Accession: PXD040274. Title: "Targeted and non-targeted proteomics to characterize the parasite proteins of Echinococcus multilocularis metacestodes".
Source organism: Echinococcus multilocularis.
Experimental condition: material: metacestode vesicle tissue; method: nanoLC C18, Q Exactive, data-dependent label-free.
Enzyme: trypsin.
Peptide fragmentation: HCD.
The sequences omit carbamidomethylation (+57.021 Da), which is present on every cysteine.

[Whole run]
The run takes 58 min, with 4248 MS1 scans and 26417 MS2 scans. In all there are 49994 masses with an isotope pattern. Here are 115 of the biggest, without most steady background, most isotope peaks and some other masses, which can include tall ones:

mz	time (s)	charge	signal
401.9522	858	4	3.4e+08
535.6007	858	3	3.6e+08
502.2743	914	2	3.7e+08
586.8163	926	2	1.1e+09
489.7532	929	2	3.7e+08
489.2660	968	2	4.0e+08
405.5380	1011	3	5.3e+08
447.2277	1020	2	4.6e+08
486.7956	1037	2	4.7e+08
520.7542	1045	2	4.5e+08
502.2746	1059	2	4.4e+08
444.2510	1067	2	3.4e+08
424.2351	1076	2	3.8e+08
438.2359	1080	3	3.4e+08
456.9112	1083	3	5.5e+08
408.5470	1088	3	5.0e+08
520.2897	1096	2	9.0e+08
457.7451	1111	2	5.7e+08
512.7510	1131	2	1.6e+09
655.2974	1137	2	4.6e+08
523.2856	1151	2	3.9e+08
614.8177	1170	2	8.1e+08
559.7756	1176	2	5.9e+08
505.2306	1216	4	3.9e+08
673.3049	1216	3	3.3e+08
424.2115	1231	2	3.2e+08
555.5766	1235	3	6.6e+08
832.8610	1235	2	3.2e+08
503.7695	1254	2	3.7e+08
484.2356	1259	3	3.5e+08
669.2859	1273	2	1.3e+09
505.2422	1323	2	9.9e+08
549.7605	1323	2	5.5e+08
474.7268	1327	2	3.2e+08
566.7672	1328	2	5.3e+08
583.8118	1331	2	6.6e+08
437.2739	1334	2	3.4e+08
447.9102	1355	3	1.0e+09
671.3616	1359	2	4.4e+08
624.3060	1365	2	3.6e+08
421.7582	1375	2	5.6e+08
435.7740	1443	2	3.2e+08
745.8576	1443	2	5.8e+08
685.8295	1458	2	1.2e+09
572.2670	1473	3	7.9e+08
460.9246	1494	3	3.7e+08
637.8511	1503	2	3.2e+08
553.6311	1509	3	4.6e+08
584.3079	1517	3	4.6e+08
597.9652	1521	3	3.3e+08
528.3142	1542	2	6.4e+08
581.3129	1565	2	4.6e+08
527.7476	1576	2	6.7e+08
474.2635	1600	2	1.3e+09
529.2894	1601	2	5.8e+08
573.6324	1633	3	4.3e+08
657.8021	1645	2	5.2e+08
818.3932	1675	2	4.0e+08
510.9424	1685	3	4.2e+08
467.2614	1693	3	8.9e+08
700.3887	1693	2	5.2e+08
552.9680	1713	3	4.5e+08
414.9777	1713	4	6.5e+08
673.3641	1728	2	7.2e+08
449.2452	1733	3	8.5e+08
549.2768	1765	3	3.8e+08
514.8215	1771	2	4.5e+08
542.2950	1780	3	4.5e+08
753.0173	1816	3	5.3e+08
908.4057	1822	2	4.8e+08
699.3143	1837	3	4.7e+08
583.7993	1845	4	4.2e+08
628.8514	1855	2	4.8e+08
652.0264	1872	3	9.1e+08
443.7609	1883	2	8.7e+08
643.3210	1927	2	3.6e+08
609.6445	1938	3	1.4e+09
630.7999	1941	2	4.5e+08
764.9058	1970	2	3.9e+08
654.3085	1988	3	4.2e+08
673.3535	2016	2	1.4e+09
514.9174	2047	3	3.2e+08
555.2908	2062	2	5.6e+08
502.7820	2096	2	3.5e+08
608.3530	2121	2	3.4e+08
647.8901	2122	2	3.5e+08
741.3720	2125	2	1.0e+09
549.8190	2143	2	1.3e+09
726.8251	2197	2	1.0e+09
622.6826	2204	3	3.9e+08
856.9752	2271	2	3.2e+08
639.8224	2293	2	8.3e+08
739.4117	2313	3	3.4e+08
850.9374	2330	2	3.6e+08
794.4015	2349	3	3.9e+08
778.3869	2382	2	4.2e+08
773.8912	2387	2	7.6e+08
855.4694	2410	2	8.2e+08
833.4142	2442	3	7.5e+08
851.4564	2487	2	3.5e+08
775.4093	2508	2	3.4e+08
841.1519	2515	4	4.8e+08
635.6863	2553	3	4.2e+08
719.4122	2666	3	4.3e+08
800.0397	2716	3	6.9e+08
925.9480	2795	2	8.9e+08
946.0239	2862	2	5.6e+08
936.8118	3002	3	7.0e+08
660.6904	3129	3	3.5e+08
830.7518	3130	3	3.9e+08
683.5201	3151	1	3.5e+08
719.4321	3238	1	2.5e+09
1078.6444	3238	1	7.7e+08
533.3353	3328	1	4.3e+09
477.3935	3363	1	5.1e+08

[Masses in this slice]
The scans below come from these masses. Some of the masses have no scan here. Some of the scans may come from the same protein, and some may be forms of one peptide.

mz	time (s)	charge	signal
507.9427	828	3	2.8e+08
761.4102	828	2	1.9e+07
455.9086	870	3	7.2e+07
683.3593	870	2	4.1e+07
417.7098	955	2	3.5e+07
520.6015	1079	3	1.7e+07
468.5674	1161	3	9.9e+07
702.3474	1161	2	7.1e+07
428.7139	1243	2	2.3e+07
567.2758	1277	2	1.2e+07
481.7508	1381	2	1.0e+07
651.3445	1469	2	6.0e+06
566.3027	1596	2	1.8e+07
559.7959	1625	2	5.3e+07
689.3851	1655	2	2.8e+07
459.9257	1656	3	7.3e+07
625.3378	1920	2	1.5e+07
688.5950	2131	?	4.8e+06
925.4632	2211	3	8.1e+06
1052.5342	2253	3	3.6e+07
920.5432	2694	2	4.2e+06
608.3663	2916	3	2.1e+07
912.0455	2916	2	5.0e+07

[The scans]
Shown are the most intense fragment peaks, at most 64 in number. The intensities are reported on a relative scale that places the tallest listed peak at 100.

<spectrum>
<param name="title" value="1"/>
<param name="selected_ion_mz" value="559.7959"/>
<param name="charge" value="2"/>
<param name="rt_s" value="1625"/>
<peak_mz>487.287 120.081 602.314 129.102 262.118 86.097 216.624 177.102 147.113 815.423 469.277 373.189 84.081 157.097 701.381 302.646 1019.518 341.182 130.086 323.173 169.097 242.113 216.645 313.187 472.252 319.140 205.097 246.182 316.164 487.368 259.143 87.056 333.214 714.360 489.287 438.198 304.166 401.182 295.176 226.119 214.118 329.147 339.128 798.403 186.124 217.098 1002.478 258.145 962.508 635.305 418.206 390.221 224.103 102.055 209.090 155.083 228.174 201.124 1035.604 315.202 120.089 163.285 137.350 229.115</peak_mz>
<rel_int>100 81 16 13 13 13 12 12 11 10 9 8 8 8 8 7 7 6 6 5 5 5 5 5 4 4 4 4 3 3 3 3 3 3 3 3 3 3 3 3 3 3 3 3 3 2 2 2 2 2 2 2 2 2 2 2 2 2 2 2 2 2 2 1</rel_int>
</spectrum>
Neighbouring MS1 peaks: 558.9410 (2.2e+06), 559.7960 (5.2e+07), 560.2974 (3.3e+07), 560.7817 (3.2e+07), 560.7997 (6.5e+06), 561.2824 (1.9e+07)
Match: VGFNVDPGSVK
ID confidence: 0.99
Explained peaks:
mz,ion
147.113,y(1)
246.182,y(2)
333.214,y(3)
487.287,y(5)
602.314,y(6)
701.381,y(7)
815.423,y(8)
962.508,y(9)
1019.518,y(10)
157.097,b(2)
304.166,b(3)
418.206,b(4)
130.086,y(1)-NH3
315.202,y(3)-H2O
469.277,y(5)-H2O
798.403,y(8)-NH3
1002.478,y(10)-NH3
401.182,b(4)-NH3
129.102,a(2)
155.083,int(PG)
177.102,int(GF-CO)
186.124,int(NV-CO)
205.097,int(GF)
214.118,int(NV)
224.103,int(PGS-H2O)
242.113,int(PGS)
262.118,int(FN)
319.140,int(GFN)
329.147,int(NVD)
341.182,int(PGSV)
84.081,K-NH3 immonium
87.056,N immonium
120.081,F immonium

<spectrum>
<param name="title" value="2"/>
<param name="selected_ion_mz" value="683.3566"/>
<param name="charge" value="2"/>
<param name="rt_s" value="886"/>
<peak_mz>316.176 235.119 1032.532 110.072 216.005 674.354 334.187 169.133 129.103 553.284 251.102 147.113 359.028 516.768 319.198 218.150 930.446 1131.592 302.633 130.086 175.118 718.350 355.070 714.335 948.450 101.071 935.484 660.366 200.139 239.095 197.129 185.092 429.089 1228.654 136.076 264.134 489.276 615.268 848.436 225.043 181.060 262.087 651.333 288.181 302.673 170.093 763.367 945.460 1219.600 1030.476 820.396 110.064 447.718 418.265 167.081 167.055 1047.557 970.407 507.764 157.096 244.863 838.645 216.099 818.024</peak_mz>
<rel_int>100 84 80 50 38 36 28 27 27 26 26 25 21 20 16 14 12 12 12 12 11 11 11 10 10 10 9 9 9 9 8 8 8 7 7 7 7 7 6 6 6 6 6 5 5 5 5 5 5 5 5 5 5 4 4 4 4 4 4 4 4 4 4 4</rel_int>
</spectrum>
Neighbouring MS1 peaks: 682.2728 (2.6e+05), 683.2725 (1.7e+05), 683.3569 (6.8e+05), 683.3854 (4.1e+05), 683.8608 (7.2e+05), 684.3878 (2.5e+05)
Match: HPVPSSTGGQVTAK
ID confidence: 0.99
Explained peaks:
mz,ion
147.113,y(1)
218.150,y(2)
319.198,y(3)
418.265,y(4)
660.366,y(7)
848.436,y(9)
935.484,y(10)
1032.532,y(11)
516.768,y(11)²⁺
1131.592,y(12)
1228.654,y(13)
235.119,b(2)
334.187,b(3)
763.367,b(8)
820.396,b(9)
948.450,b(10)
1219.600,b(13)
129.103,y(1)-H2O
130.086,y(1)-NH3
200.139,y(2)-H2O
507.764,y(11)-H2O²⁺
316.176,b(3)-H2O
930.446,b(10)-H2O
674.354,prec-H2O²⁺
157.096,int(PS-CO)
167.081,int(PS-H2O)
169.133,int(PV-CO)
185.092,int(PS)
197.129,int(PV)
216.099,int(TGG)
101.071,Q immonium
110.072,H immonium

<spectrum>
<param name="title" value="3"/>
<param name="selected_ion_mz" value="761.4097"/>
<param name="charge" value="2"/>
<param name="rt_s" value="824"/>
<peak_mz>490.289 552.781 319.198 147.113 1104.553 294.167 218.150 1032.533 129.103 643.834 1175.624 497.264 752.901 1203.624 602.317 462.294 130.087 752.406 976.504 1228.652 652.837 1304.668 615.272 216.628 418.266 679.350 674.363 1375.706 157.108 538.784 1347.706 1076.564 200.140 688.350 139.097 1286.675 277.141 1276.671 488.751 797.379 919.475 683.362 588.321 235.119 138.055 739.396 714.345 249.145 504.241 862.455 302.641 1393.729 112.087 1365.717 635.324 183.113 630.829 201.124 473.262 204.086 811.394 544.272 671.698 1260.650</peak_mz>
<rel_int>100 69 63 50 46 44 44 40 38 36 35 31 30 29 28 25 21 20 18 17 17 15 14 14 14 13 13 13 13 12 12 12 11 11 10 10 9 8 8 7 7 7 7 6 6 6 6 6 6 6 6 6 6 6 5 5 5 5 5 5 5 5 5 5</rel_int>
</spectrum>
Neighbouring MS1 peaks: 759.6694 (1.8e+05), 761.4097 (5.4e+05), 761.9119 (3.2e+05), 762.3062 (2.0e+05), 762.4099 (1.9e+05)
Relative to scan 2, this peptide measures about 156.11 Da heavier. Recurring here: that scan's y(1), y(2), y(3), y(4), y(11) and y(13). Shifted by that mass: that scan's b(3) to 490.289 (b(4) here), b(8) to 919.475 (b(9) here), b(9) to 976.504 (b(10) here), b(10) to 1104.553 (b(11) here), b(13) to 1375.706 (b(14) here).
Match: RHPVPSSTGGQVTAK
ID confidence: 0.99
Explained peaks:
mz,ion
147.113,y(1)
218.150,y(2)
319.198,y(3)
418.266,y(4)
1032.533,y(11)
1228.652,y(13)
1365.717,y(14)
683.362,y(14)²⁺
294.167,b(2)
490.289,b(4)
862.455,b(8)
919.475,b(9)
976.504,b(10)
488.751,b(10)²⁺
1104.553,b(11)
552.781,b(11)²⁺
1203.624,b(12)
602.317,b(12)²⁺
1304.668,b(13)
652.837,b(13)²⁺
1375.706,b(14)
129.103,y(1)-H2O
130.087,y(1)-NH3
200.140,y(2)-H2O
201.124,y(2)-NH3
1347.706,y(14)-H2O
277.141,b(2)-NH3
473.262,b(4)-NH3
544.272,b(11)-NH3²⁺
643.834,b(13)-H2O²⁺
679.350,b(14)-H2O²⁺
462.294,a(4)
1076.564,a(11)
1175.624,a(12)
1276.671,a(13)
752.406,prec-H2O²⁺
752.901,prec-NH3²⁺
235.119,int(HP)
112.087,R-NH3 immonium

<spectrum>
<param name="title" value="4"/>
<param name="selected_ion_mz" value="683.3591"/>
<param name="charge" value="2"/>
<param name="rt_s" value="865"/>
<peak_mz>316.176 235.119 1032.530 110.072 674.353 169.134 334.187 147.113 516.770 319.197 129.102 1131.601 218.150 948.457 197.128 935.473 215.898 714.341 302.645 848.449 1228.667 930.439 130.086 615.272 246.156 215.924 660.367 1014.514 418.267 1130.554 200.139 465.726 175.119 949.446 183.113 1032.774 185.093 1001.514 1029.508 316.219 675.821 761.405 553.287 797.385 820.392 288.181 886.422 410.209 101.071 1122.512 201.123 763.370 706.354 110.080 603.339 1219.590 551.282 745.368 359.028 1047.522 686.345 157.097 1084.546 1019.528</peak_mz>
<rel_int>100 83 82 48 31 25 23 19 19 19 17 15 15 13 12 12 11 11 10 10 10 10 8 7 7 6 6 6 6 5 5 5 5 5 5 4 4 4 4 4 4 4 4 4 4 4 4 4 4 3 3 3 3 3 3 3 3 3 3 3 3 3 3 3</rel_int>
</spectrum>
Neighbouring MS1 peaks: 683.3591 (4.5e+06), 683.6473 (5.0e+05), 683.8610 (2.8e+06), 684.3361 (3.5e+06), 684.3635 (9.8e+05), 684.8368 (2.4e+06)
The same precursor as scan 2 and at about the same time. Recurring here: scan 2's y(4), y(7), y(9), y(10), y(11), y(11)²⁺, y(12) and y(13).
Match: HPVPSSTGGQVTAK
ID confidence: 0.99
Explained peaks:
mz,ion
147.113,y(1)
218.150,y(2)
319.197,y(3)
418.267,y(4)
603.339,y(6)
660.367,y(7)
761.405,y(8)
848.449,y(9)
935.473,y(10)
1032.530,y(11)
516.770,y(11)²⁺
1131.601,y(12)
1228.667,y(13)
235.119,b(2)
334.187,b(3)
706.354,b(7)
763.370,b(8)
820.392,b(9)
948.457,b(10)
1047.522,b(11)
1219.590,b(13)
129.102,y(1)-H2O
130.086,y(1)-NH3
200.139,y(2)-H2O
201.123,y(2)-NH3
1014.514,y(11)-H2O
316.176,b(3)-H2O
745.368,b(8)-H2O
930.439,b(10)-H2O
465.726,b(10)-H2O²⁺
1029.508,b(11)-H2O
1130.554,b(12)-H2O
1019.528,a(11)
674.353,prec-H2O²⁺
157.097,int(PS-CO)
169.134,int(PV-CO)
185.093,int(PS)
197.128,int(PV)
101.071,Q immonium
110.072,H immonium

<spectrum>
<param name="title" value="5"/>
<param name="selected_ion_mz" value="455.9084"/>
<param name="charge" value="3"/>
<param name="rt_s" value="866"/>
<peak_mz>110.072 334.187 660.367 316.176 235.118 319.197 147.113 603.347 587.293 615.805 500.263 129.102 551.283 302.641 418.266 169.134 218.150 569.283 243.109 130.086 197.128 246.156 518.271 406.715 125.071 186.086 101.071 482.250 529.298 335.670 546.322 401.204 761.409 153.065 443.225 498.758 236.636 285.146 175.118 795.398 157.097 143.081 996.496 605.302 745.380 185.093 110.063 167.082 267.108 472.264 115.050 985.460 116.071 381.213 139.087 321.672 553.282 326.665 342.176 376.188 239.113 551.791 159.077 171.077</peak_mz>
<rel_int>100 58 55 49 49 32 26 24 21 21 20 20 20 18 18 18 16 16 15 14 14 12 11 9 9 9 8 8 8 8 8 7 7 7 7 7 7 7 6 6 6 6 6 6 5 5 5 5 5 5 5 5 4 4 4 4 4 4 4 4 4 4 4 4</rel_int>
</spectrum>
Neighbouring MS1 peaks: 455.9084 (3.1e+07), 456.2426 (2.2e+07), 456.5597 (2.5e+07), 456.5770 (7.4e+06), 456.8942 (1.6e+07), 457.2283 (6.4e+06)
Same neutral mass as scan 4, at another charge and at about the same time. The peaks in common include scan 4's b(3), y(1), y(2), y(3), y(4), y(6), y(7) and y(8).
Match: HPVPSSTGGQVTAK
ID confidence: 0.99
Explained peaks:
mz,ion
147.113,y(1)
218.150,y(2)
319.197,y(3)
418.266,y(4)
546.322,y(5)
603.347,y(6)
660.367,y(7)
761.409,y(8)
381.213,y(8)²⁺
235.118,b(2)
334.187,b(3)
518.271,b(5)
605.302,b(6)
129.102,y(1)-H2O
130.086,y(1)-NH3
529.298,y(5)-NH3
316.176,b(3)-H2O
500.263,b(5)-H2O
587.293,b(6)-H2O
115.050,int(GG)
157.097,int(PS-CO)
159.077,int(TG)
167.082,int(PS-H2O)
169.134,int(PV-CO)
185.093,int(PS)
186.086,int(GQ)
197.128,int(PV)
243.109,int(GGQ)
342.176,int(GGQV)
101.071,Q immonium
110.072,H immonium

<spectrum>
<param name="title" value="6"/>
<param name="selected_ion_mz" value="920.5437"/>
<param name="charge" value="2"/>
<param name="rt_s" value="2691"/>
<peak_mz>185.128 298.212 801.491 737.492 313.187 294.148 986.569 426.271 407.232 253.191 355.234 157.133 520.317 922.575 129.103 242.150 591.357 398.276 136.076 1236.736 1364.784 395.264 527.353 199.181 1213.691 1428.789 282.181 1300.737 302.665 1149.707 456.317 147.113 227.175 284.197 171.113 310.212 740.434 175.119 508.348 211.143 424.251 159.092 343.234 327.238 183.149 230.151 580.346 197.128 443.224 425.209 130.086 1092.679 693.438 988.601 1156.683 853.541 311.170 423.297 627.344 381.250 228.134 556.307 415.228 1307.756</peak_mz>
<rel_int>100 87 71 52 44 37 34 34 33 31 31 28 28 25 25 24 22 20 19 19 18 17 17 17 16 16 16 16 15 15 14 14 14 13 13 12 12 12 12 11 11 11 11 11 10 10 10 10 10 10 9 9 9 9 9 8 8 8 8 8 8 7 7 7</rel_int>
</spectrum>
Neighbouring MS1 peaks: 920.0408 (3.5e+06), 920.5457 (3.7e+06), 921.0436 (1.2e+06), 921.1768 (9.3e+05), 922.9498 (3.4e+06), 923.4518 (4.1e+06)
Match: IAILGASGGIGQPLALLM(ox)K with an M+1 precursor
ID confidence: 0.99
Explained peaks:
mz,ion
147.113,y(1)
294.148,y(2)
407.232,y(3)
520.317,y(4)
591.357,y(5)
801.491,y(7)
986.569,y(9)
1156.683,y(11)
1213.691,y(12)
1300.737,y(13)
1428.789,y(15)
185.128,b(2)
298.212,b(3)
740.434,b(9)
129.103,y(1)-H2O
130.086,y(1)-NH3
230.151,y(2)-CH4SO
343.234,y(3)-CH4SO
456.317,y(4)-CH4SO
527.353,y(5)-CH4SO
737.492,y(7)-CH4SO
922.575,y(9)-CH4SO
1092.679,y(11)-CH4SO
1149.707,y(12)-CH4SO
1236.736,y(13)-CH4SO
1364.784,y(15)-CH4SO
157.133,a(2)
171.113,int(LG)
183.149,int(PL-CO)
199.181,int(IL-CO)
211.143,int(PL)
227.175,int(IL)
228.134,int(GGI)
242.150,int(LGA)
282.181,int(PLA)
284.197,int(ILG)
355.234,int(AILG)
395.264,int(PLAL)
508.348,int(PLALL)

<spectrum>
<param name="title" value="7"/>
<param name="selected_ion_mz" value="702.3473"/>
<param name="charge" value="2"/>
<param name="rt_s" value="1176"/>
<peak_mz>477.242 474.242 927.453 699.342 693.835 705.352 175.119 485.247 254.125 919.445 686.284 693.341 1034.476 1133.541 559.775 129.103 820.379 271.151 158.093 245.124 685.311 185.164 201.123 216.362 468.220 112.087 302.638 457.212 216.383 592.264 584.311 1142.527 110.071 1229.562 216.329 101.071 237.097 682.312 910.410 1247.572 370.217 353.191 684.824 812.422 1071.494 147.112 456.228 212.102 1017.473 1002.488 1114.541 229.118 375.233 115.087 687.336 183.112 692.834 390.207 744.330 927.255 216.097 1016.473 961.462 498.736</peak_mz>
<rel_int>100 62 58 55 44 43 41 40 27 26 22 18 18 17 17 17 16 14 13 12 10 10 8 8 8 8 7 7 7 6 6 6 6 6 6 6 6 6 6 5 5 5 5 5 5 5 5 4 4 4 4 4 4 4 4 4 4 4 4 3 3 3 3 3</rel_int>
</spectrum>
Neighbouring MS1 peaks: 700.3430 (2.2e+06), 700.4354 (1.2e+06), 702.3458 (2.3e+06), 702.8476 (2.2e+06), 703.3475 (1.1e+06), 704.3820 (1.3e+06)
Match: NRVDVDLDSGASR
ID confidence: 0.99
Explained peaks:
mz,ion
175.119,y(1)
390.207,y(4)
477.242,y(5)
592.264,y(6)
705.352,y(7)
820.379,y(8)
919.445,y(9)
1034.476,y(10)
1133.541,y(11)
271.151,b(2)
370.217,b(3)
485.247,b(4)
584.311,b(5)
699.342,b(6)
812.422,b(7)
927.453,b(8)
1071.494,b(10)
1142.527,b(11)
1229.562,b(12)
158.093,y(1)-NH3
245.124,y(2)-NH3
687.336,y(7)-H2O
1016.473,y(10)-H2O
254.125,b(2)-NH3
353.191,b(3)-NH3
468.220,b(4)-NH3
682.312,b(6)-NH3
498.736,b(9)-H2O²⁺
1114.541,a(11)
693.341,prec-H2O²⁺
693.835,prec-NH3²⁺
201.123,int(DL-CO)
216.097,int(SGA)
229.118,int(DL)
112.087,R-NH3 immonium
1017.473,y(10)-H2O 13C

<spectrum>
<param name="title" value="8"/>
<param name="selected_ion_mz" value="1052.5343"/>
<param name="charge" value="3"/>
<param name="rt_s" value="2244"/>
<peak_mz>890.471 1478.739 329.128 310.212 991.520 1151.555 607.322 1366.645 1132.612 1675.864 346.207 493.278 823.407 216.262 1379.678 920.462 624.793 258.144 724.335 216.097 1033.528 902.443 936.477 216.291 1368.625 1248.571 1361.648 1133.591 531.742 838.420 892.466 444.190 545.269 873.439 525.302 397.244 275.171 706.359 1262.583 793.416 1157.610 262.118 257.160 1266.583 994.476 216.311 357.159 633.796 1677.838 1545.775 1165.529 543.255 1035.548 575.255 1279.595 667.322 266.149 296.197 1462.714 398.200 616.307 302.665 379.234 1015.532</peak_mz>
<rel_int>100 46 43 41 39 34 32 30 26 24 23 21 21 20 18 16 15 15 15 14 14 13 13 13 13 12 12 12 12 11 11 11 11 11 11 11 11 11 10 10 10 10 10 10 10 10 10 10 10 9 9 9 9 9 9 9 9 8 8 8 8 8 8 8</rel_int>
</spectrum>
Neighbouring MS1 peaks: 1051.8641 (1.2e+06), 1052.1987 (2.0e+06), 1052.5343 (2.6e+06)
Match: VSCPVIGGHSGNTIVPVLSQCTPSVNFAQK with an M+2 precursor
ID confidence: 0.99
Explained peaks:
mz,ion
275.171,y(2)
346.207,y(3)
493.278,y(4)
607.322,y(5)
793.416,y(7)
890.471,y(8)
991.520,y(9)
1151.555,y(10)
1279.595,y(11)
1366.645,y(12)
1675.864,y(15)
838.420,y(15)²⁺
444.190,b(4)
543.255,b(5)
994.476,b(10)
1165.529,b(12)
1266.583,b(13)
633.796,b(13)²⁺
1379.678,b(14)
1478.739,b(15)
257.160,y(2)-H2O
258.144,y(2)-NH3
873.439,y(8)-NH3
1262.583,y(11)-NH3
1462.714,y(13)-NH3
329.128,b(3)-H2O
1248.571,b(13)-H2O
624.793,b(13)-H2O²⁺
1361.648,b(14)-H2O
216.097,int(NT)
262.118,int(NF)
296.197,int(VPV)
310.212,int(PVI)
357.159,int(CPV)
397.244,int(PVLS)
398.200,int(PSVN)
525.302,int(PVLSQ)
545.269,int(PSVNF)
616.307,int(PSVNFA)

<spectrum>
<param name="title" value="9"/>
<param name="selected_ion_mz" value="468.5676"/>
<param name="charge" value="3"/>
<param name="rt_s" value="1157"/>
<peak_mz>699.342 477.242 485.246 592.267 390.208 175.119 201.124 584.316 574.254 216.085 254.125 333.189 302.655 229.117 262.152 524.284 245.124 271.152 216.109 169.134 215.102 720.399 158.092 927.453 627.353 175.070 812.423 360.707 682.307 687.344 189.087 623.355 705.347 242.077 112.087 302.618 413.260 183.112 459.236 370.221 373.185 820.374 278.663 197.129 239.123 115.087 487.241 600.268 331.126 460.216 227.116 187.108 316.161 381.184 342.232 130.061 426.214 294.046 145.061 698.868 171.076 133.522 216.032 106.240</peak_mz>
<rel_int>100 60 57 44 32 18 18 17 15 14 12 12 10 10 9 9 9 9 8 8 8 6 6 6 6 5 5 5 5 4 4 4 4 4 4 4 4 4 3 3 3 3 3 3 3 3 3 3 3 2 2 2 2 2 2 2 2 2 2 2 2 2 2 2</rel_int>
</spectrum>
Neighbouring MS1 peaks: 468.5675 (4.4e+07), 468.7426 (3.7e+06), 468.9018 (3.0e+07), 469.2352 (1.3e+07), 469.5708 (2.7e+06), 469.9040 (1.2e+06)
Same neutral mass as scan 7, at another charge and at about the same time. The peaks in common include scan 7's b(7), b(8), y(1), y(4), y(5), y(6), y(7) and y(8).
Match: NRVDVDLDSGASR
ID confidence: 0.99
Explained peaks:
mz,ion
175.119,y(1)
262.152,y(2)
333.189,y(3)
390.208,y(4)
477.242,y(5)
239.123,y(5)²⁺
592.267,y(6)
705.347,y(7)
820.374,y(8)
271.152,b(2)
370.221,b(3)
485.246,b(4)
584.316,b(5)
699.342,b(6)
812.423,b(7)
927.453,b(8)
158.092,y(1)-NH3
245.124,y(2)-NH3
316.161,y(3)-NH3
373.185,y(4)-NH3
459.236,y(5)-H2O
460.216,y(5)-NH3
574.254,y(6)-H2O
687.344,y(7)-H2O
254.125,b(2)-NH3
682.307,b(6)-NH3
145.061,int(SG)
187.108,int(VD-CO)
201.124,int(DL-CO)
215.102,int(VD)
229.117,int(DL)
331.126,int(DSGA)
112.087,R-NH3 immonium

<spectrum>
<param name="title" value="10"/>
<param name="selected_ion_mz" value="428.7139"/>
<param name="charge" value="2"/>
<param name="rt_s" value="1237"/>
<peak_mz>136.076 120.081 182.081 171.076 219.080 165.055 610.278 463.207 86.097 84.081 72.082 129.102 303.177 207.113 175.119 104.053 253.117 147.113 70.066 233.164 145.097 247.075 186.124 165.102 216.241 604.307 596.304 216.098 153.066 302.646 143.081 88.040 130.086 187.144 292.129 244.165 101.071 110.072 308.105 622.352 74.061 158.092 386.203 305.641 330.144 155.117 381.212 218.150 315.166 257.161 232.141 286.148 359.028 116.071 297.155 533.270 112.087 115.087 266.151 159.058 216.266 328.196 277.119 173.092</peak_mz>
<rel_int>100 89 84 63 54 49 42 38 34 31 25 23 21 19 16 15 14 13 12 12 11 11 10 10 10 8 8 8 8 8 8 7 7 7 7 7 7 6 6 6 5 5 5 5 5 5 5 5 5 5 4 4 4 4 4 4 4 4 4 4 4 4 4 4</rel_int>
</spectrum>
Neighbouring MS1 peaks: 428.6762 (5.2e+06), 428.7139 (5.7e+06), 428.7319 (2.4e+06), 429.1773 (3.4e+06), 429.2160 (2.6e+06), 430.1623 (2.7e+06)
Match: GKEFAAAY
ID confidence: 0.99
Explained peaks:
mz,ion
182.081,y(1)
253.117,y(2)
186.124,b(2)
315.166,b(3)
533.270,b(5)
604.307,b(6)
297.155,b(3)-H2O
84.081,K-NH3 immonium
120.081,F immonium
136.076,Y immonium

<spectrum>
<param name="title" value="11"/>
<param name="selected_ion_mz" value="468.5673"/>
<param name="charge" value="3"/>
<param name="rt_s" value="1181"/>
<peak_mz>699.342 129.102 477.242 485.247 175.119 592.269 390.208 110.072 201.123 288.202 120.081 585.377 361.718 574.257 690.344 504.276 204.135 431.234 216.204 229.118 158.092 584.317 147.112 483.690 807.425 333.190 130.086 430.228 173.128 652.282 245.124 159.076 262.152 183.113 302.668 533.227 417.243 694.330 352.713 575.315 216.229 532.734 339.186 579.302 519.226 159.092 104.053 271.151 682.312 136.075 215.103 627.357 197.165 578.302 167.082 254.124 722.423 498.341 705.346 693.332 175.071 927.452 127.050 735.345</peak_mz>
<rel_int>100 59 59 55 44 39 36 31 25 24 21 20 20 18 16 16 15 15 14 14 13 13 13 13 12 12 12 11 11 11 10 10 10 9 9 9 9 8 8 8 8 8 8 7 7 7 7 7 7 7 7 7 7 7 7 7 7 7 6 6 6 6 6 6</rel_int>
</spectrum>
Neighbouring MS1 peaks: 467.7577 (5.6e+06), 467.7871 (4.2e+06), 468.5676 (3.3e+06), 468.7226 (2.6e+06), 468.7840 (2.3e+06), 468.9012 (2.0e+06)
The same neutral mass as scan 7, in a different charge state and at about the same time. The peaks in common include scan 7's b(5), b(6), b(8), y(1), y(4), y(5), y(6) and y(7).
Match: NRVDVDLDSGASR
ID confidence: 0.99
Explained peaks:
mz,ion
175.119,y(1)
262.152,y(2)
333.190,y(3)
390.208,y(4)
477.242,y(5)
592.269,y(6)
705.346,y(7)
271.151,b(2)
485.247,b(4)
584.317,b(5)
699.342,b(6)
927.452,b(8)
158.092,y(1)-NH3
245.124,y(2)-NH3
574.257,y(6)-H2O
254.124,b(2)-NH3
682.312,b(6)-NH3
159.076,int(AS)
201.123,int(DL-CO)
215.103,int(VD)
229.118,int(DL)

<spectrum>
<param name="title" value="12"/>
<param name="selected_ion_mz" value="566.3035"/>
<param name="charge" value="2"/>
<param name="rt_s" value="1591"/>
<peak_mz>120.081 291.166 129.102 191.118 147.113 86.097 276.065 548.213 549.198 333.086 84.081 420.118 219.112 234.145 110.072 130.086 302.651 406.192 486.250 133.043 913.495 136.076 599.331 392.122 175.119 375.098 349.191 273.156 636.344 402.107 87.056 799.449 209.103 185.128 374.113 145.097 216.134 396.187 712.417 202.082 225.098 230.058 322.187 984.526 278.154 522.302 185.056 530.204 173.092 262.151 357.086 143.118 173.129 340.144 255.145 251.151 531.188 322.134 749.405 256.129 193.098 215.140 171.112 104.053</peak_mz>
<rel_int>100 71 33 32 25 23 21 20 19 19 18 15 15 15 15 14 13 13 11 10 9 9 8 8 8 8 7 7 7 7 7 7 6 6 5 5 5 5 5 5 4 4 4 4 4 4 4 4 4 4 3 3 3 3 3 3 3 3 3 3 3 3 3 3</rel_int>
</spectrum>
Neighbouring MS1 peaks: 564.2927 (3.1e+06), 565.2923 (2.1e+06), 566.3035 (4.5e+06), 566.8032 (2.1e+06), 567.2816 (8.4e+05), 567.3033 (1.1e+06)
Match: FANSLLHAMK
ID confidence: 0.99
Explained peaks:
mz,ion
147.113,y(1)
278.154,y(2)
349.191,y(3)
486.250,y(4)
599.331,y(5)
712.417,y(6)
799.449,y(7)
913.495,y(8)
984.526,y(9)
219.112,b(2)
129.102,y(1)-H2O
130.086,y(1)-NH3
191.118,a(2)
322.187,int(LHA)
340.144,int(HAM)
84.081,K-NH3 immonium
86.097,L/I immonium
87.056,N immonium
104.053,M immonium
110.072,H immonium
120.081,F immonium

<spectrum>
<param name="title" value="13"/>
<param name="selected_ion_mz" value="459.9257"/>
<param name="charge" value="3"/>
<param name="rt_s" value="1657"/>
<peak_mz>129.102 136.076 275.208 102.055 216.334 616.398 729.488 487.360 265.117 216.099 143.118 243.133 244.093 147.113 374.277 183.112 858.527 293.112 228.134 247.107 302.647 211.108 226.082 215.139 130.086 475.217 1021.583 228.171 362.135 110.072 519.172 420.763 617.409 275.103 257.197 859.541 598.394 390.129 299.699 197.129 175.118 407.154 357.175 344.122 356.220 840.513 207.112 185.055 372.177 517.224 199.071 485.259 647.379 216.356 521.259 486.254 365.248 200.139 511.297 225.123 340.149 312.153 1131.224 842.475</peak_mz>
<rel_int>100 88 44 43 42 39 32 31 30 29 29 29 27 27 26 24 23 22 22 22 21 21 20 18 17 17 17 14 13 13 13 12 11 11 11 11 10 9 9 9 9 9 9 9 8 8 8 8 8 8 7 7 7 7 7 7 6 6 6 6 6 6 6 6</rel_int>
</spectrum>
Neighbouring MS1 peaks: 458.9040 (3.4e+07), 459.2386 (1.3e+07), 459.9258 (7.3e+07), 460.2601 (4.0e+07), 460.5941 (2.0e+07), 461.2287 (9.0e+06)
Match: LNEYEIELVKK
ID confidence: 0.99
Explained peaks:
mz,ion
147.113,y(1)
275.208,y(2)
374.277,y(3)
487.360,y(4)
616.398,y(5)
729.488,y(6)
365.248,y(6)²⁺
858.527,y(7)
1021.583,y(8)
511.297,y(8)²⁺
228.134,b(2)
357.175,b(3)
129.102,y(1)-H2O
130.086,y(1)-NH3
257.197,y(2)-H2O
598.394,y(5)-H2O
299.699,y(5)-H2O²⁺
840.513,y(7)-H2O
420.763,y(7)-H2O²⁺
211.108,b(2)-NH3
340.149,b(3)-NH3
200.139,a(2)
356.220,int(IEL)
372.177,int(EIE)
407.154,int(NEY)
485.259,int(EIEL)
102.055,E immonium
136.076,Y immonium

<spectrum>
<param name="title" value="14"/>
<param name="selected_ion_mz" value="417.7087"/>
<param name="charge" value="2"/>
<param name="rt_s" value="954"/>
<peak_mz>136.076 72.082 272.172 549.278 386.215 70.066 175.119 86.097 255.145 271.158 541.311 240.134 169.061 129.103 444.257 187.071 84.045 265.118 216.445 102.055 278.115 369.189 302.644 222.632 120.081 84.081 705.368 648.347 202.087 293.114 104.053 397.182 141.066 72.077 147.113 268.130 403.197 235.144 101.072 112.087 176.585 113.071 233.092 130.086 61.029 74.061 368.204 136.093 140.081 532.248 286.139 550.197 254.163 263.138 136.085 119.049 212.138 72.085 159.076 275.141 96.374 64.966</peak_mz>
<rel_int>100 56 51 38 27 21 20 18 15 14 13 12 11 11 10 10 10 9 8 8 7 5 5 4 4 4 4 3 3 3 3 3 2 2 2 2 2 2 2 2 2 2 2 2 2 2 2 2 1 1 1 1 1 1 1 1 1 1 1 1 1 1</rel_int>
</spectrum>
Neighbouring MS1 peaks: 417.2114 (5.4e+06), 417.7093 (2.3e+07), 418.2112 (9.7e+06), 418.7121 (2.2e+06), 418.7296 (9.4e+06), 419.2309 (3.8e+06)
Match: EGVYNPR
ID confidence: 0.99
Explained peaks:
mz,ion
175.119,y(1)
272.172,y(2)
386.215,y(3)
549.278,y(4)
275.141,y(4)²⁺
648.347,y(5)
705.368,y(6)
187.071,b(2)
286.139,b(3)
254.163,y(2)-H2O
255.145,y(2)-NH3
368.204,y(3)-H2O
369.189,y(3)-NH3
532.248,y(4)-NH3
169.061,b(2)-H2O
268.130,b(3)-H2O
102.055,a(1)
159.076,a(2)
235.144,int(VY-CO)
263.138,int(VY)
278.115,int(YN)
70.066,P immonium
72.082,V immonium
84.045,E-H2O immonium
112.087,R-NH3 immonium
136.076,Y immonium

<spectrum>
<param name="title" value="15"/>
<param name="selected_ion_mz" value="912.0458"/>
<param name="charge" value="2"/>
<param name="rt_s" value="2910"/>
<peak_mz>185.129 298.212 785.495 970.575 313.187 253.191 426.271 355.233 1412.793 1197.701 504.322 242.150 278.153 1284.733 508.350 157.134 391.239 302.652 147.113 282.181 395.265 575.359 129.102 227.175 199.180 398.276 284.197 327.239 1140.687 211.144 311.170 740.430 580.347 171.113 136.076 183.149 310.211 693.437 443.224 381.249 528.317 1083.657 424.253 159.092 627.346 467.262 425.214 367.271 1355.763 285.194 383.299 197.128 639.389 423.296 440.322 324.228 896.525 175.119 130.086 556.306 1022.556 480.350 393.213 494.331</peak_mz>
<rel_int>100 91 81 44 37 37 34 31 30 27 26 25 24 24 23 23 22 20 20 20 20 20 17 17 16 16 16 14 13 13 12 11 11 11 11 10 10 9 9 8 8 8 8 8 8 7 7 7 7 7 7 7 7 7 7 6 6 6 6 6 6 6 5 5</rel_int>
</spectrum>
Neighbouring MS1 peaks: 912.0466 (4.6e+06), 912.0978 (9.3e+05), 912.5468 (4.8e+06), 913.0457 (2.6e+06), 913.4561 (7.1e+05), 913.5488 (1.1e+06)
Match: IAILGASGGIGQPLALLMK
ID confidence: 0.99
Explained peaks:
mz,ion
147.113,y(1)
278.153,y(2)
391.239,y(3)
504.322,y(4)
575.359,y(5)
785.495,y(7)
970.575,y(9)
1083.657,y(10)
1140.687,y(11)
1197.701,y(12)
1284.733,y(13)
1355.763,y(14)
1412.793,y(15)
185.129,b(2)
298.212,b(3)
740.430,b(9)
129.102,y(1)-H2O
130.086,y(1)-NH3
896.525,y(8)-NH3
157.134,a(2)
171.113,int(LG)
183.149,int(PL-CO)
199.180,int(IL-CO)
211.144,int(PL)
227.175,int(IL)
242.150,int(LGA)
282.181,int(PLA)
284.197,int(ILG)
355.233,int(AILG)
395.265,int(PLAL)
508.350,int(PLALL)
639.389,int(PLALLM)

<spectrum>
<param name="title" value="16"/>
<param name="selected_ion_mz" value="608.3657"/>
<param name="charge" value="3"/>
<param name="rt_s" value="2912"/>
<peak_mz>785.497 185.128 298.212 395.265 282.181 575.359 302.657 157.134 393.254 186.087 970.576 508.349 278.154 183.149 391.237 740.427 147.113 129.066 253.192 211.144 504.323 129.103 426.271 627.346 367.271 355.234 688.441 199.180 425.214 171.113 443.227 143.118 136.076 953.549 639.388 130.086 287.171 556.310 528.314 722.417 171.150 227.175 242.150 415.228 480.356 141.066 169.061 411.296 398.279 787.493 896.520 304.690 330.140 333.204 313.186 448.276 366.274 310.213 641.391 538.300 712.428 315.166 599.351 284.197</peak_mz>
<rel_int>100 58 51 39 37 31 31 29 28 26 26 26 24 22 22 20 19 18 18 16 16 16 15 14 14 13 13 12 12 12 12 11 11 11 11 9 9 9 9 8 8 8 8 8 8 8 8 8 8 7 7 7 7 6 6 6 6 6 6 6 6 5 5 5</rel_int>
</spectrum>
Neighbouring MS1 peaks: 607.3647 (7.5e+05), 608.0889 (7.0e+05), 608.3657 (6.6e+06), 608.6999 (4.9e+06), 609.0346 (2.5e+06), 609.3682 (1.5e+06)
The same neutral mass as scan 15, at another charge and at about the same time. The peaks in common include scan 15's b(9), y(1), y(2), y(3), y(4), y(5), y(7) and y(9).
Match: IAILGASGGIGQPLALLMK
ID confidence: 0.99
Explained peaks:
mz,ion
147.113,y(1)
278.154,y(2)
391.237,y(3)
504.323,y(4)
575.359,y(5)
688.441,y(6)
785.497,y(7)
393.254,y(7)²⁺
970.576,y(9)
599.351,y(12)²⁺
185.128,b(2)
298.212,b(3)
411.296,b(4)
740.427,b(9)
129.103,y(1)-H2O
130.086,y(1)-NH3
896.520,y(8)-NH3
953.549,y(9)-NH3
722.417,b(9)-H2O
157.134,a(2)
129.066,int(GA)
143.118,int(LG-CO)
171.113,int(LG)
183.149,int(PL-CO)
186.087,int(GQ)
199.180,int(IL-CO)
211.144,int(PL)
227.175,int(IL)
242.150,int(LGA)
282.181,int(PLA)
284.197,int(ILG)
315.166,int(SGGI)
355.234,int(AILG)
395.265,int(PLAL)
508.349,int(PLALL)
639.388,int(PLALLM)

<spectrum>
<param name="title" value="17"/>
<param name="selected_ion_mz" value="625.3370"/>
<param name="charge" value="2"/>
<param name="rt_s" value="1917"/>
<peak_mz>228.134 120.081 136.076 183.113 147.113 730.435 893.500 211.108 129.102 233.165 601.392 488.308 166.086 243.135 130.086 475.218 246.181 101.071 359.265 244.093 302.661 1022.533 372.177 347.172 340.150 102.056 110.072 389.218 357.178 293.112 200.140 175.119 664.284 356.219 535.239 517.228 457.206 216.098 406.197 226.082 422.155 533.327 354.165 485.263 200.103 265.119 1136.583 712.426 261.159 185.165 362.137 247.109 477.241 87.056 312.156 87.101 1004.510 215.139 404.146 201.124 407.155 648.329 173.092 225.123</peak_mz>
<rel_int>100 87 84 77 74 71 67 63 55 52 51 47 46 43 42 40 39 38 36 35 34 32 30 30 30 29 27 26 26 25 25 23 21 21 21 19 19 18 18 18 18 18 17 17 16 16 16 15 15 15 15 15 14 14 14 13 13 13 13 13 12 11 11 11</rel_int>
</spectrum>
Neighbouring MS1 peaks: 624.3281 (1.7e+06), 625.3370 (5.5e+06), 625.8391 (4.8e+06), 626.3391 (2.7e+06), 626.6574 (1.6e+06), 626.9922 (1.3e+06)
Compared with scan 13, the neutral mass is about 128.10 Da lighter. Recurring here: that scan's b(2), b(3) and y(1). Moved by the same mass: scan 13's y(3) to 246.181 (y(2) here), y(4) to 359.265 (y(3) here), y(5) to 488.308 (y(4) here), y(6) to 601.392 (y(5) here), y(7) to 730.435 (y(6) here).
Match: LNEYEIELVK
ID confidence: 0.99
Explained peaks:
mz,ion
147.113,y(1)
246.181,y(2)
359.265,y(3)
488.308,y(4)
601.392,y(5)
730.435,y(6)
893.500,y(7)
1022.533,y(8)
1136.583,y(9)
228.134,b(2)
357.178,b(3)
129.102,y(1)-H2O
130.086,y(1)-NH3
712.426,y(6)-H2O
211.108,b(2)-NH3
340.150,b(3)-NH3
200.140,a(2)
215.139,int(EI-CO)
216.098,int(NE-CO)
225.123,int(EI-H2O)
226.082,int(NE-H2O)
243.135,int(EI)
244.093,int(NE)
265.119,int(EY-CO)
293.112,int(EY)
354.165,int(EIE-H2O)
356.219,int(IEL)
372.177,int(EIE)
404.146,int(EYE-H2O)
406.197,int(YEI)
407.155,int(NEY)
422.155,int(EYE)
485.263,int(EIEL)
535.239,int(EYEI)
87.056,N immonium
102.056,E immonium
136.076,Y immonium

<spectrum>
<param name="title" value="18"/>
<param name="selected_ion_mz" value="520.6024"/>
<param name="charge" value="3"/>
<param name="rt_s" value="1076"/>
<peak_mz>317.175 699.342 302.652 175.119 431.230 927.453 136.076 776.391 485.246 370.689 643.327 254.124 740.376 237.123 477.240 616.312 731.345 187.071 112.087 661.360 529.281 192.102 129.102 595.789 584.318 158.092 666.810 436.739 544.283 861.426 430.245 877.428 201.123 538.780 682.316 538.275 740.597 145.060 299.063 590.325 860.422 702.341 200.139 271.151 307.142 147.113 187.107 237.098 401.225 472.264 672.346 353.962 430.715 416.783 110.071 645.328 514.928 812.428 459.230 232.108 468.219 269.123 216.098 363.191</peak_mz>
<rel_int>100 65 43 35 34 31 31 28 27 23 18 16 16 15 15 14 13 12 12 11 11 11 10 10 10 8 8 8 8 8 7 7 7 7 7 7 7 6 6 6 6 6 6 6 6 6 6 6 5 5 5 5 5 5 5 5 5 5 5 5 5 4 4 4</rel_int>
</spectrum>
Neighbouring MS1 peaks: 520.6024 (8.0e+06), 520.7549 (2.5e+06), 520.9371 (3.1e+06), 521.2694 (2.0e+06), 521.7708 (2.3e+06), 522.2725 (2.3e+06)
Relative to scan 9, the neutral mass is about 156.10 Da heavier. Recurring here: scan 9's b(2), b(4), b(5), b(6), b(7), b(8) and y(1). Moved by the same mass, divided by the ion's charge: scan 9's y(5)²⁺ to 317.175 (y(6)²⁺ here).
Match: NRVDVDLDSGASRR
ID confidence: 0.99
Explained peaks:
mz,ion
175.119,y(1)
317.175,y(6)²⁺
431.230,y(8)²⁺
538.275,y(10)²⁺
595.789,y(11)²⁺
645.328,y(12)²⁺
271.151,b(2)
485.246,b(4)
584.318,b(5)
699.342,b(6)
812.428,b(7)
927.453,b(8)
158.092,y(1)-NH3
401.225,y(3)-NH3
472.264,y(4)-NH3
529.281,y(5)-NH3
616.312,y(6)-NH3
731.345,y(7)-NH3
254.124,b(2)-NH3
468.219,b(4)-NH3
682.316,b(6)-NH3
514.928,prec-NH3³⁺
145.060,int(SG)
216.098,int(SGA)
112.087,R-NH3 immonium
538.780,y(10)²⁺ 13C
Likely interfering peptide: YTDALNSTR (2+), giving y(4) 477.240, y(5) 590.325, y(6) 661.360, y(7) 776.391

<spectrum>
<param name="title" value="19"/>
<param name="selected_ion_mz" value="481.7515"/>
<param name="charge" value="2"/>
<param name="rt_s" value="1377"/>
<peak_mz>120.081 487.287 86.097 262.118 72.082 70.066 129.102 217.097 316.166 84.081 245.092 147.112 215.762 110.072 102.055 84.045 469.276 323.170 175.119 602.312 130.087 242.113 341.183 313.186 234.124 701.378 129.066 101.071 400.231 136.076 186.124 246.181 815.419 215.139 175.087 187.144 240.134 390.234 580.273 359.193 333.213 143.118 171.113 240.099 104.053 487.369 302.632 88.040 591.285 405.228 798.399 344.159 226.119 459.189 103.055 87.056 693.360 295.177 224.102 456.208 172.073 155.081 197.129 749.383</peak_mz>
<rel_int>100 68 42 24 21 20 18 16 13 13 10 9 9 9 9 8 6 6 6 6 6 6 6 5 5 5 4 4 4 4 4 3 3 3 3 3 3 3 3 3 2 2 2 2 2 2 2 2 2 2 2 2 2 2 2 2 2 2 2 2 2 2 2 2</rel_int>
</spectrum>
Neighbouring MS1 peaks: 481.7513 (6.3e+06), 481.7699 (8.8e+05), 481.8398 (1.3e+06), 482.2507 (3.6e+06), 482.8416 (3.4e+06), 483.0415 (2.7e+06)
Relative to scan 1, this peptide measures about 156.09 Da lighter. Recurring here: that scan's y(1), y(2), y(3), y(5), y(6), y(7) and y(8). Shifted by that mass: that scan's b(4) to 262.118 (b(2) here).
Match: FNVDPGSVK
ID confidence: 0.99
Explained peaks:
mz,ion
147.112,y(1)
246.181,y(2)
333.213,y(3)
390.234,y(4)
487.287,y(5)
602.312,y(6)
701.378,y(7)
815.419,y(8)
262.118,b(2)
129.102,y(1)-H2O
130.087,y(1)-NH3
469.276,y(5)-H2O
798.399,y(8)-NH3
245.092,b(2)-NH3
344.159,b(3)-NH3
459.189,b(4)-NH3
234.124,a(2)
155.081,int(PG)
224.102,int(PGS-H2O)
242.113,int(PGS)
341.183,int(PGSV)
70.066,P immonium
72.082,V immonium
84.081,K-NH3 immonium
87.056,N immonium
88.040,D immonium
120.081,F immonium

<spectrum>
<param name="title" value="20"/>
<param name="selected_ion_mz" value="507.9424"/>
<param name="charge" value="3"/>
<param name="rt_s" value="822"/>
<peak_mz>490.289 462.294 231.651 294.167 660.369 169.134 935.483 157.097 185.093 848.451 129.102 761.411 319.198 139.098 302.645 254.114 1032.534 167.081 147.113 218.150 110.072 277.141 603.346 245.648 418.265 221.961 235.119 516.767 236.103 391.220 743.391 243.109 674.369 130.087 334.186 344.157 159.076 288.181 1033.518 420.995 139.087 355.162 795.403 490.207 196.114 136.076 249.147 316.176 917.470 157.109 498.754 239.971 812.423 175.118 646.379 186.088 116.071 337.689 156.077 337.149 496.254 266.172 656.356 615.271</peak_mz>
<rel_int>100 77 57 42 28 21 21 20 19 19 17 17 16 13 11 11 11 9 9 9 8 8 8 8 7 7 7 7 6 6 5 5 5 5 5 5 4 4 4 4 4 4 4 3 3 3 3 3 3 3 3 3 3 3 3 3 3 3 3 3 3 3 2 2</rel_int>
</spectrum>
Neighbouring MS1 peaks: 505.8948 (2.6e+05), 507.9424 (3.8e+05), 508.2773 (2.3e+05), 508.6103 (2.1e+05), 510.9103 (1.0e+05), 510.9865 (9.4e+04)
Same neutral mass as scan 3, at another charge and at about the same time. Shared peaks include scan 3's b(2), b(4), y(1), y(2), y(3), y(4) and y(11).
Match: RHPVPSSTGGQVTAK
ID confidence: 0.99
Explained peaks:
mz,ion
147.113,y(1)
218.150,y(2)
319.198,y(3)
418.265,y(4)
603.346,y(6)
660.369,y(7)
848.451,y(9)
935.483,y(10)
1032.534,y(11)
516.767,y(11)²⁺
294.167,b(2)
391.220,b(3)
196.114,b(3)²⁺
490.289,b(4)
245.648,b(4)²⁺
674.369,b(6)
337.689,b(6)²⁺
761.411,b(7)
129.102,y(1)-H2O
130.087,y(1)-NH3
917.470,y(10)-H2O
277.141,b(2)-NH3
656.356,b(6)-H2O
743.391,b(7)-H2O
266.172,a(2)
462.294,a(4)
646.379,a(6)
157.097,int(PS-CO)
159.076,int(TG)
167.081,int(PS-H2O)
185.093,int(PS)
186.088,int(GQ)
235.119,int(HP)
243.109,int(GGQ)
334.186,int(HPV)
344.157,int(TGGQ)
110.072,H immonium

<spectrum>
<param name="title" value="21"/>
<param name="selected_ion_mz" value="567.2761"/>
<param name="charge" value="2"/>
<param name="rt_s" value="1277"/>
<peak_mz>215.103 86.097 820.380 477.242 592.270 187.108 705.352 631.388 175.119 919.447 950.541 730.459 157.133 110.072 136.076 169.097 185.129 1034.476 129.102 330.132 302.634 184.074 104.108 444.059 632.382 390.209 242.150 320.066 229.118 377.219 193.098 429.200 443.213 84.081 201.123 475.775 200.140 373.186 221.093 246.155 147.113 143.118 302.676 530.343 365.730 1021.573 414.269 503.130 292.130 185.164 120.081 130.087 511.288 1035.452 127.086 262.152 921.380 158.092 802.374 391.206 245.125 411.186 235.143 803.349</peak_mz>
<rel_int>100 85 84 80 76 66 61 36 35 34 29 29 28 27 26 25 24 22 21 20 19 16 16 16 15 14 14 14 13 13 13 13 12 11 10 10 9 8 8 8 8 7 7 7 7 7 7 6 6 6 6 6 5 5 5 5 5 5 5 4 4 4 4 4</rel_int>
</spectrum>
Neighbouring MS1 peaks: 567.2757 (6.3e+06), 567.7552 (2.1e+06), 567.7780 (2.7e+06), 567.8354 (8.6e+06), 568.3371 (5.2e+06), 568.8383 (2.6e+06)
Relative to scan 7, this peptide measures about 270.14 Da lighter. The peaks in common include that scan's y(1), y(4), y(5), y(6), y(7), y(8), y(9) and y(10). Shifted by that mass: scan 7's b(4) to 215.103 (b(2) here), b(6) to 429.200 (b(4) here).
Match: VDVDLDSGASR
ID confidence: 0.99
Explained peaks:
mz,ion
175.119,y(1)
262.152,y(2)
390.209,y(4)
477.242,y(5)
592.270,y(6)
705.352,y(7)
820.380,y(8)
919.447,y(9)
1034.476,y(10)
215.103,b(2)
429.200,b(4)
158.092,y(1)-NH3
245.125,y(2)-NH3
373.186,y(4)-NH3
802.374,y(8)-H2O
803.349,y(8)-NH3
411.186,b(4)-H2O
187.108,a(2)
201.123,int(DL-CO)
229.118,int(DL)
330.132,int(DVD)
443.213,int(DVDL)
86.097,L/I immonium
Likely interfering peptide: LAGYVTNLKR (2+), giving b(2) 185.129, b(3) 242.150, y(4) 530.343, y(5) 631.388, y(6) 730.459, y(8) 950.541, y(9) 1021.573

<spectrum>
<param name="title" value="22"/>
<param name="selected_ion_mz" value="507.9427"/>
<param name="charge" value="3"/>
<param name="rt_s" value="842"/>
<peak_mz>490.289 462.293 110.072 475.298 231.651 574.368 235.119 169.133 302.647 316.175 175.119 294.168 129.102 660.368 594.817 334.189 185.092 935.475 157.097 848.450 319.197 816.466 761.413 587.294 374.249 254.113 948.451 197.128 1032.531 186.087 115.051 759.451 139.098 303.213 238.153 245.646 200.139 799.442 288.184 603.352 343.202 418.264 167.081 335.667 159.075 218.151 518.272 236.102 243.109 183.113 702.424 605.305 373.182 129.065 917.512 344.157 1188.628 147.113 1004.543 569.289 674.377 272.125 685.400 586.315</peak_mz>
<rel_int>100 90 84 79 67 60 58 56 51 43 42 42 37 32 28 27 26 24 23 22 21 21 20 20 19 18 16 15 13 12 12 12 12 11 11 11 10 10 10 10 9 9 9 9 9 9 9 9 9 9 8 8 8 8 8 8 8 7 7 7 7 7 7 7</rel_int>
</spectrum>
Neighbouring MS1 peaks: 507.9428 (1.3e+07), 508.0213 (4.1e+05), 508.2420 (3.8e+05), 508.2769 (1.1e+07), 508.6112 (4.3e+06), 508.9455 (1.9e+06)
Same neutral mass and time as scan 3, whose b(2), b(4), y(2), y(3), y(4) and y(11) are here too. So it is probably the same peptide, although on its own this scan gives no match.
Match: none found

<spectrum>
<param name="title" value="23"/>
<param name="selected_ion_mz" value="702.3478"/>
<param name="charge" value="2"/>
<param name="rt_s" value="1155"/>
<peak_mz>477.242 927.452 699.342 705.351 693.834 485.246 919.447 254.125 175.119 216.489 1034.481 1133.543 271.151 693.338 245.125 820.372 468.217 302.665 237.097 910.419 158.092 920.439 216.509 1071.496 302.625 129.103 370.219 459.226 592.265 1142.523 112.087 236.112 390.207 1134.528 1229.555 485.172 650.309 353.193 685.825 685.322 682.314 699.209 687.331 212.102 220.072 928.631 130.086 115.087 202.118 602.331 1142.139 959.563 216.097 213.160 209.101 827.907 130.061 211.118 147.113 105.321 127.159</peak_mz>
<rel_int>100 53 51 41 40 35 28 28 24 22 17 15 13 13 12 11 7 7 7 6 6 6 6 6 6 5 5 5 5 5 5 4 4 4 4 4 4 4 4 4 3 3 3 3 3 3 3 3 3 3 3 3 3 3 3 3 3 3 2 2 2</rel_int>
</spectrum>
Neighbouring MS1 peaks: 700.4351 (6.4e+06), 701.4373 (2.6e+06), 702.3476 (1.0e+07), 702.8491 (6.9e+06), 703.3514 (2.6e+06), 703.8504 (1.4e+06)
The same neutral mass as scan 9, at another charge and at about the same time. Recurring here: that scan's b(6), b(8), y(1), y(4), y(5), y(6), y(7) and y(8).
Match: NRVDVDLDSGASR
ID confidence: 0.99
Explained peaks:
mz,ion
175.119,y(1)
390.207,y(4)
477.242,y(5)
592.265,y(6)
705.351,y(7)
820.372,y(8)
919.447,y(9)
1034.481,y(10)
1133.543,y(11)
271.151,b(2)
370.219,b(3)
485.246,b(4)
699.342,b(6)
927.452,b(8)
1071.496,b(10)
1142.523,b(11)
1229.555,b(12)
158.092,y(1)-NH3
245.125,y(2)-NH3
459.226,y(5)-H2O
687.331,y(7)-H2O
254.125,b(2)-NH3
353.193,b(3)-NH3
468.217,b(4)-NH3
682.314,b(6)-NH3
910.419,b(8)-NH3
693.338,prec-H2O²⁺
693.834,prec-NH3²⁺
216.097,int(SGA)
112.087,R-NH3 immonium

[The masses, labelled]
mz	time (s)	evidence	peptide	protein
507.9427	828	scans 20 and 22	RHPVPSSTGGQVTAK	Calpain A (A0A068Y9K5)
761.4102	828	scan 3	RHPVPSSTGGQVTAK	Calpain A (A0A068Y9K5)
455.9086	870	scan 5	HPVPSSTGGQVTAK	Calpain A (A0A068Y9K5)
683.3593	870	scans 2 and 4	HPVPSSTGGQVTAK	Calpain A (A0A068Y9K5)
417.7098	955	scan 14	EGVYNPR	Malate dehydrogenase (A0A068Y0L2)
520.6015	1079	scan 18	NRVDVDLDSGASRR	Calpain A (A0A068Y9K5)
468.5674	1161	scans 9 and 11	NRVDVDLDSGASR	Calpain A (A0A068Y9K5)
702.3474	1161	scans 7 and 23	NRVDVDLDSGASR	Calpain A (A0A068Y9K5)
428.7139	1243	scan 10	GKEFAAAY	Malate dehydrogenase (A0A068Y0L2)
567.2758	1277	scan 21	VDVDLDSGASR	Calpain A (A0A068Y9K5)
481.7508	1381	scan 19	FNVDPGSVK	Calpain A (A0A068Y9K5)
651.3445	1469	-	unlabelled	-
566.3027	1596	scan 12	FANSLLHAMK	Malate dehydrogenase (A0A068Y0L2)
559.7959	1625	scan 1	VGFNVDPGSVK	Calpain A (A0A068Y9K5)
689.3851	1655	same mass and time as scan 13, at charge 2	LNEYEIELVKK	Malate dehydrogenase (A0A068Y0L2)
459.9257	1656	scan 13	LNEYEIELVKK	Malate dehydrogenase (A0A068Y0L2)
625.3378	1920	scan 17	LNEYEIELVK	Malate dehydrogenase (A0A068Y0L2)
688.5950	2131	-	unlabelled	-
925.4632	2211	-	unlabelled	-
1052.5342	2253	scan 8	VSCPVIGGHSGNTIVPVLSQCTPSVNFAQK with an M+2 precursor	Malate dehydrogenase (A0A068Y0L2)
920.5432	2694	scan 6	IAILGASGGIGQPLALLM(ox)K with an M+1 precursor	Malate dehydrogenase (A0A068Y0L2)
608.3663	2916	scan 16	IAILGASGGIGQPLALLMK	Malate dehydrogenase (A0A068Y0L2)
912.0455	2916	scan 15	IAILGASGGIGQPLALLMK	Malate dehydrogenase (A0A068Y0L2)

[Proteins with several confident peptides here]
- Scans 1, 2, 3, 4, 5, 7, 9, 11, 18, 19, 20, 21 and 23: 7 peptides of Calpain A (EmuJ_000911200, A0A068Y9K5). These scans cover residues 45-55 and 72-99 of its 822 residues.
- Scans 6, 8, 10, 12, 13, 14, 15, 16 and 17: 7 peptides of Malate dehydrogenase (EmuJ_001185000, A0A068Y0L2). These scans cover residues 28-46, 159-165, 193-222, 259-268, 309-319 and 331-338 of its 338 residues.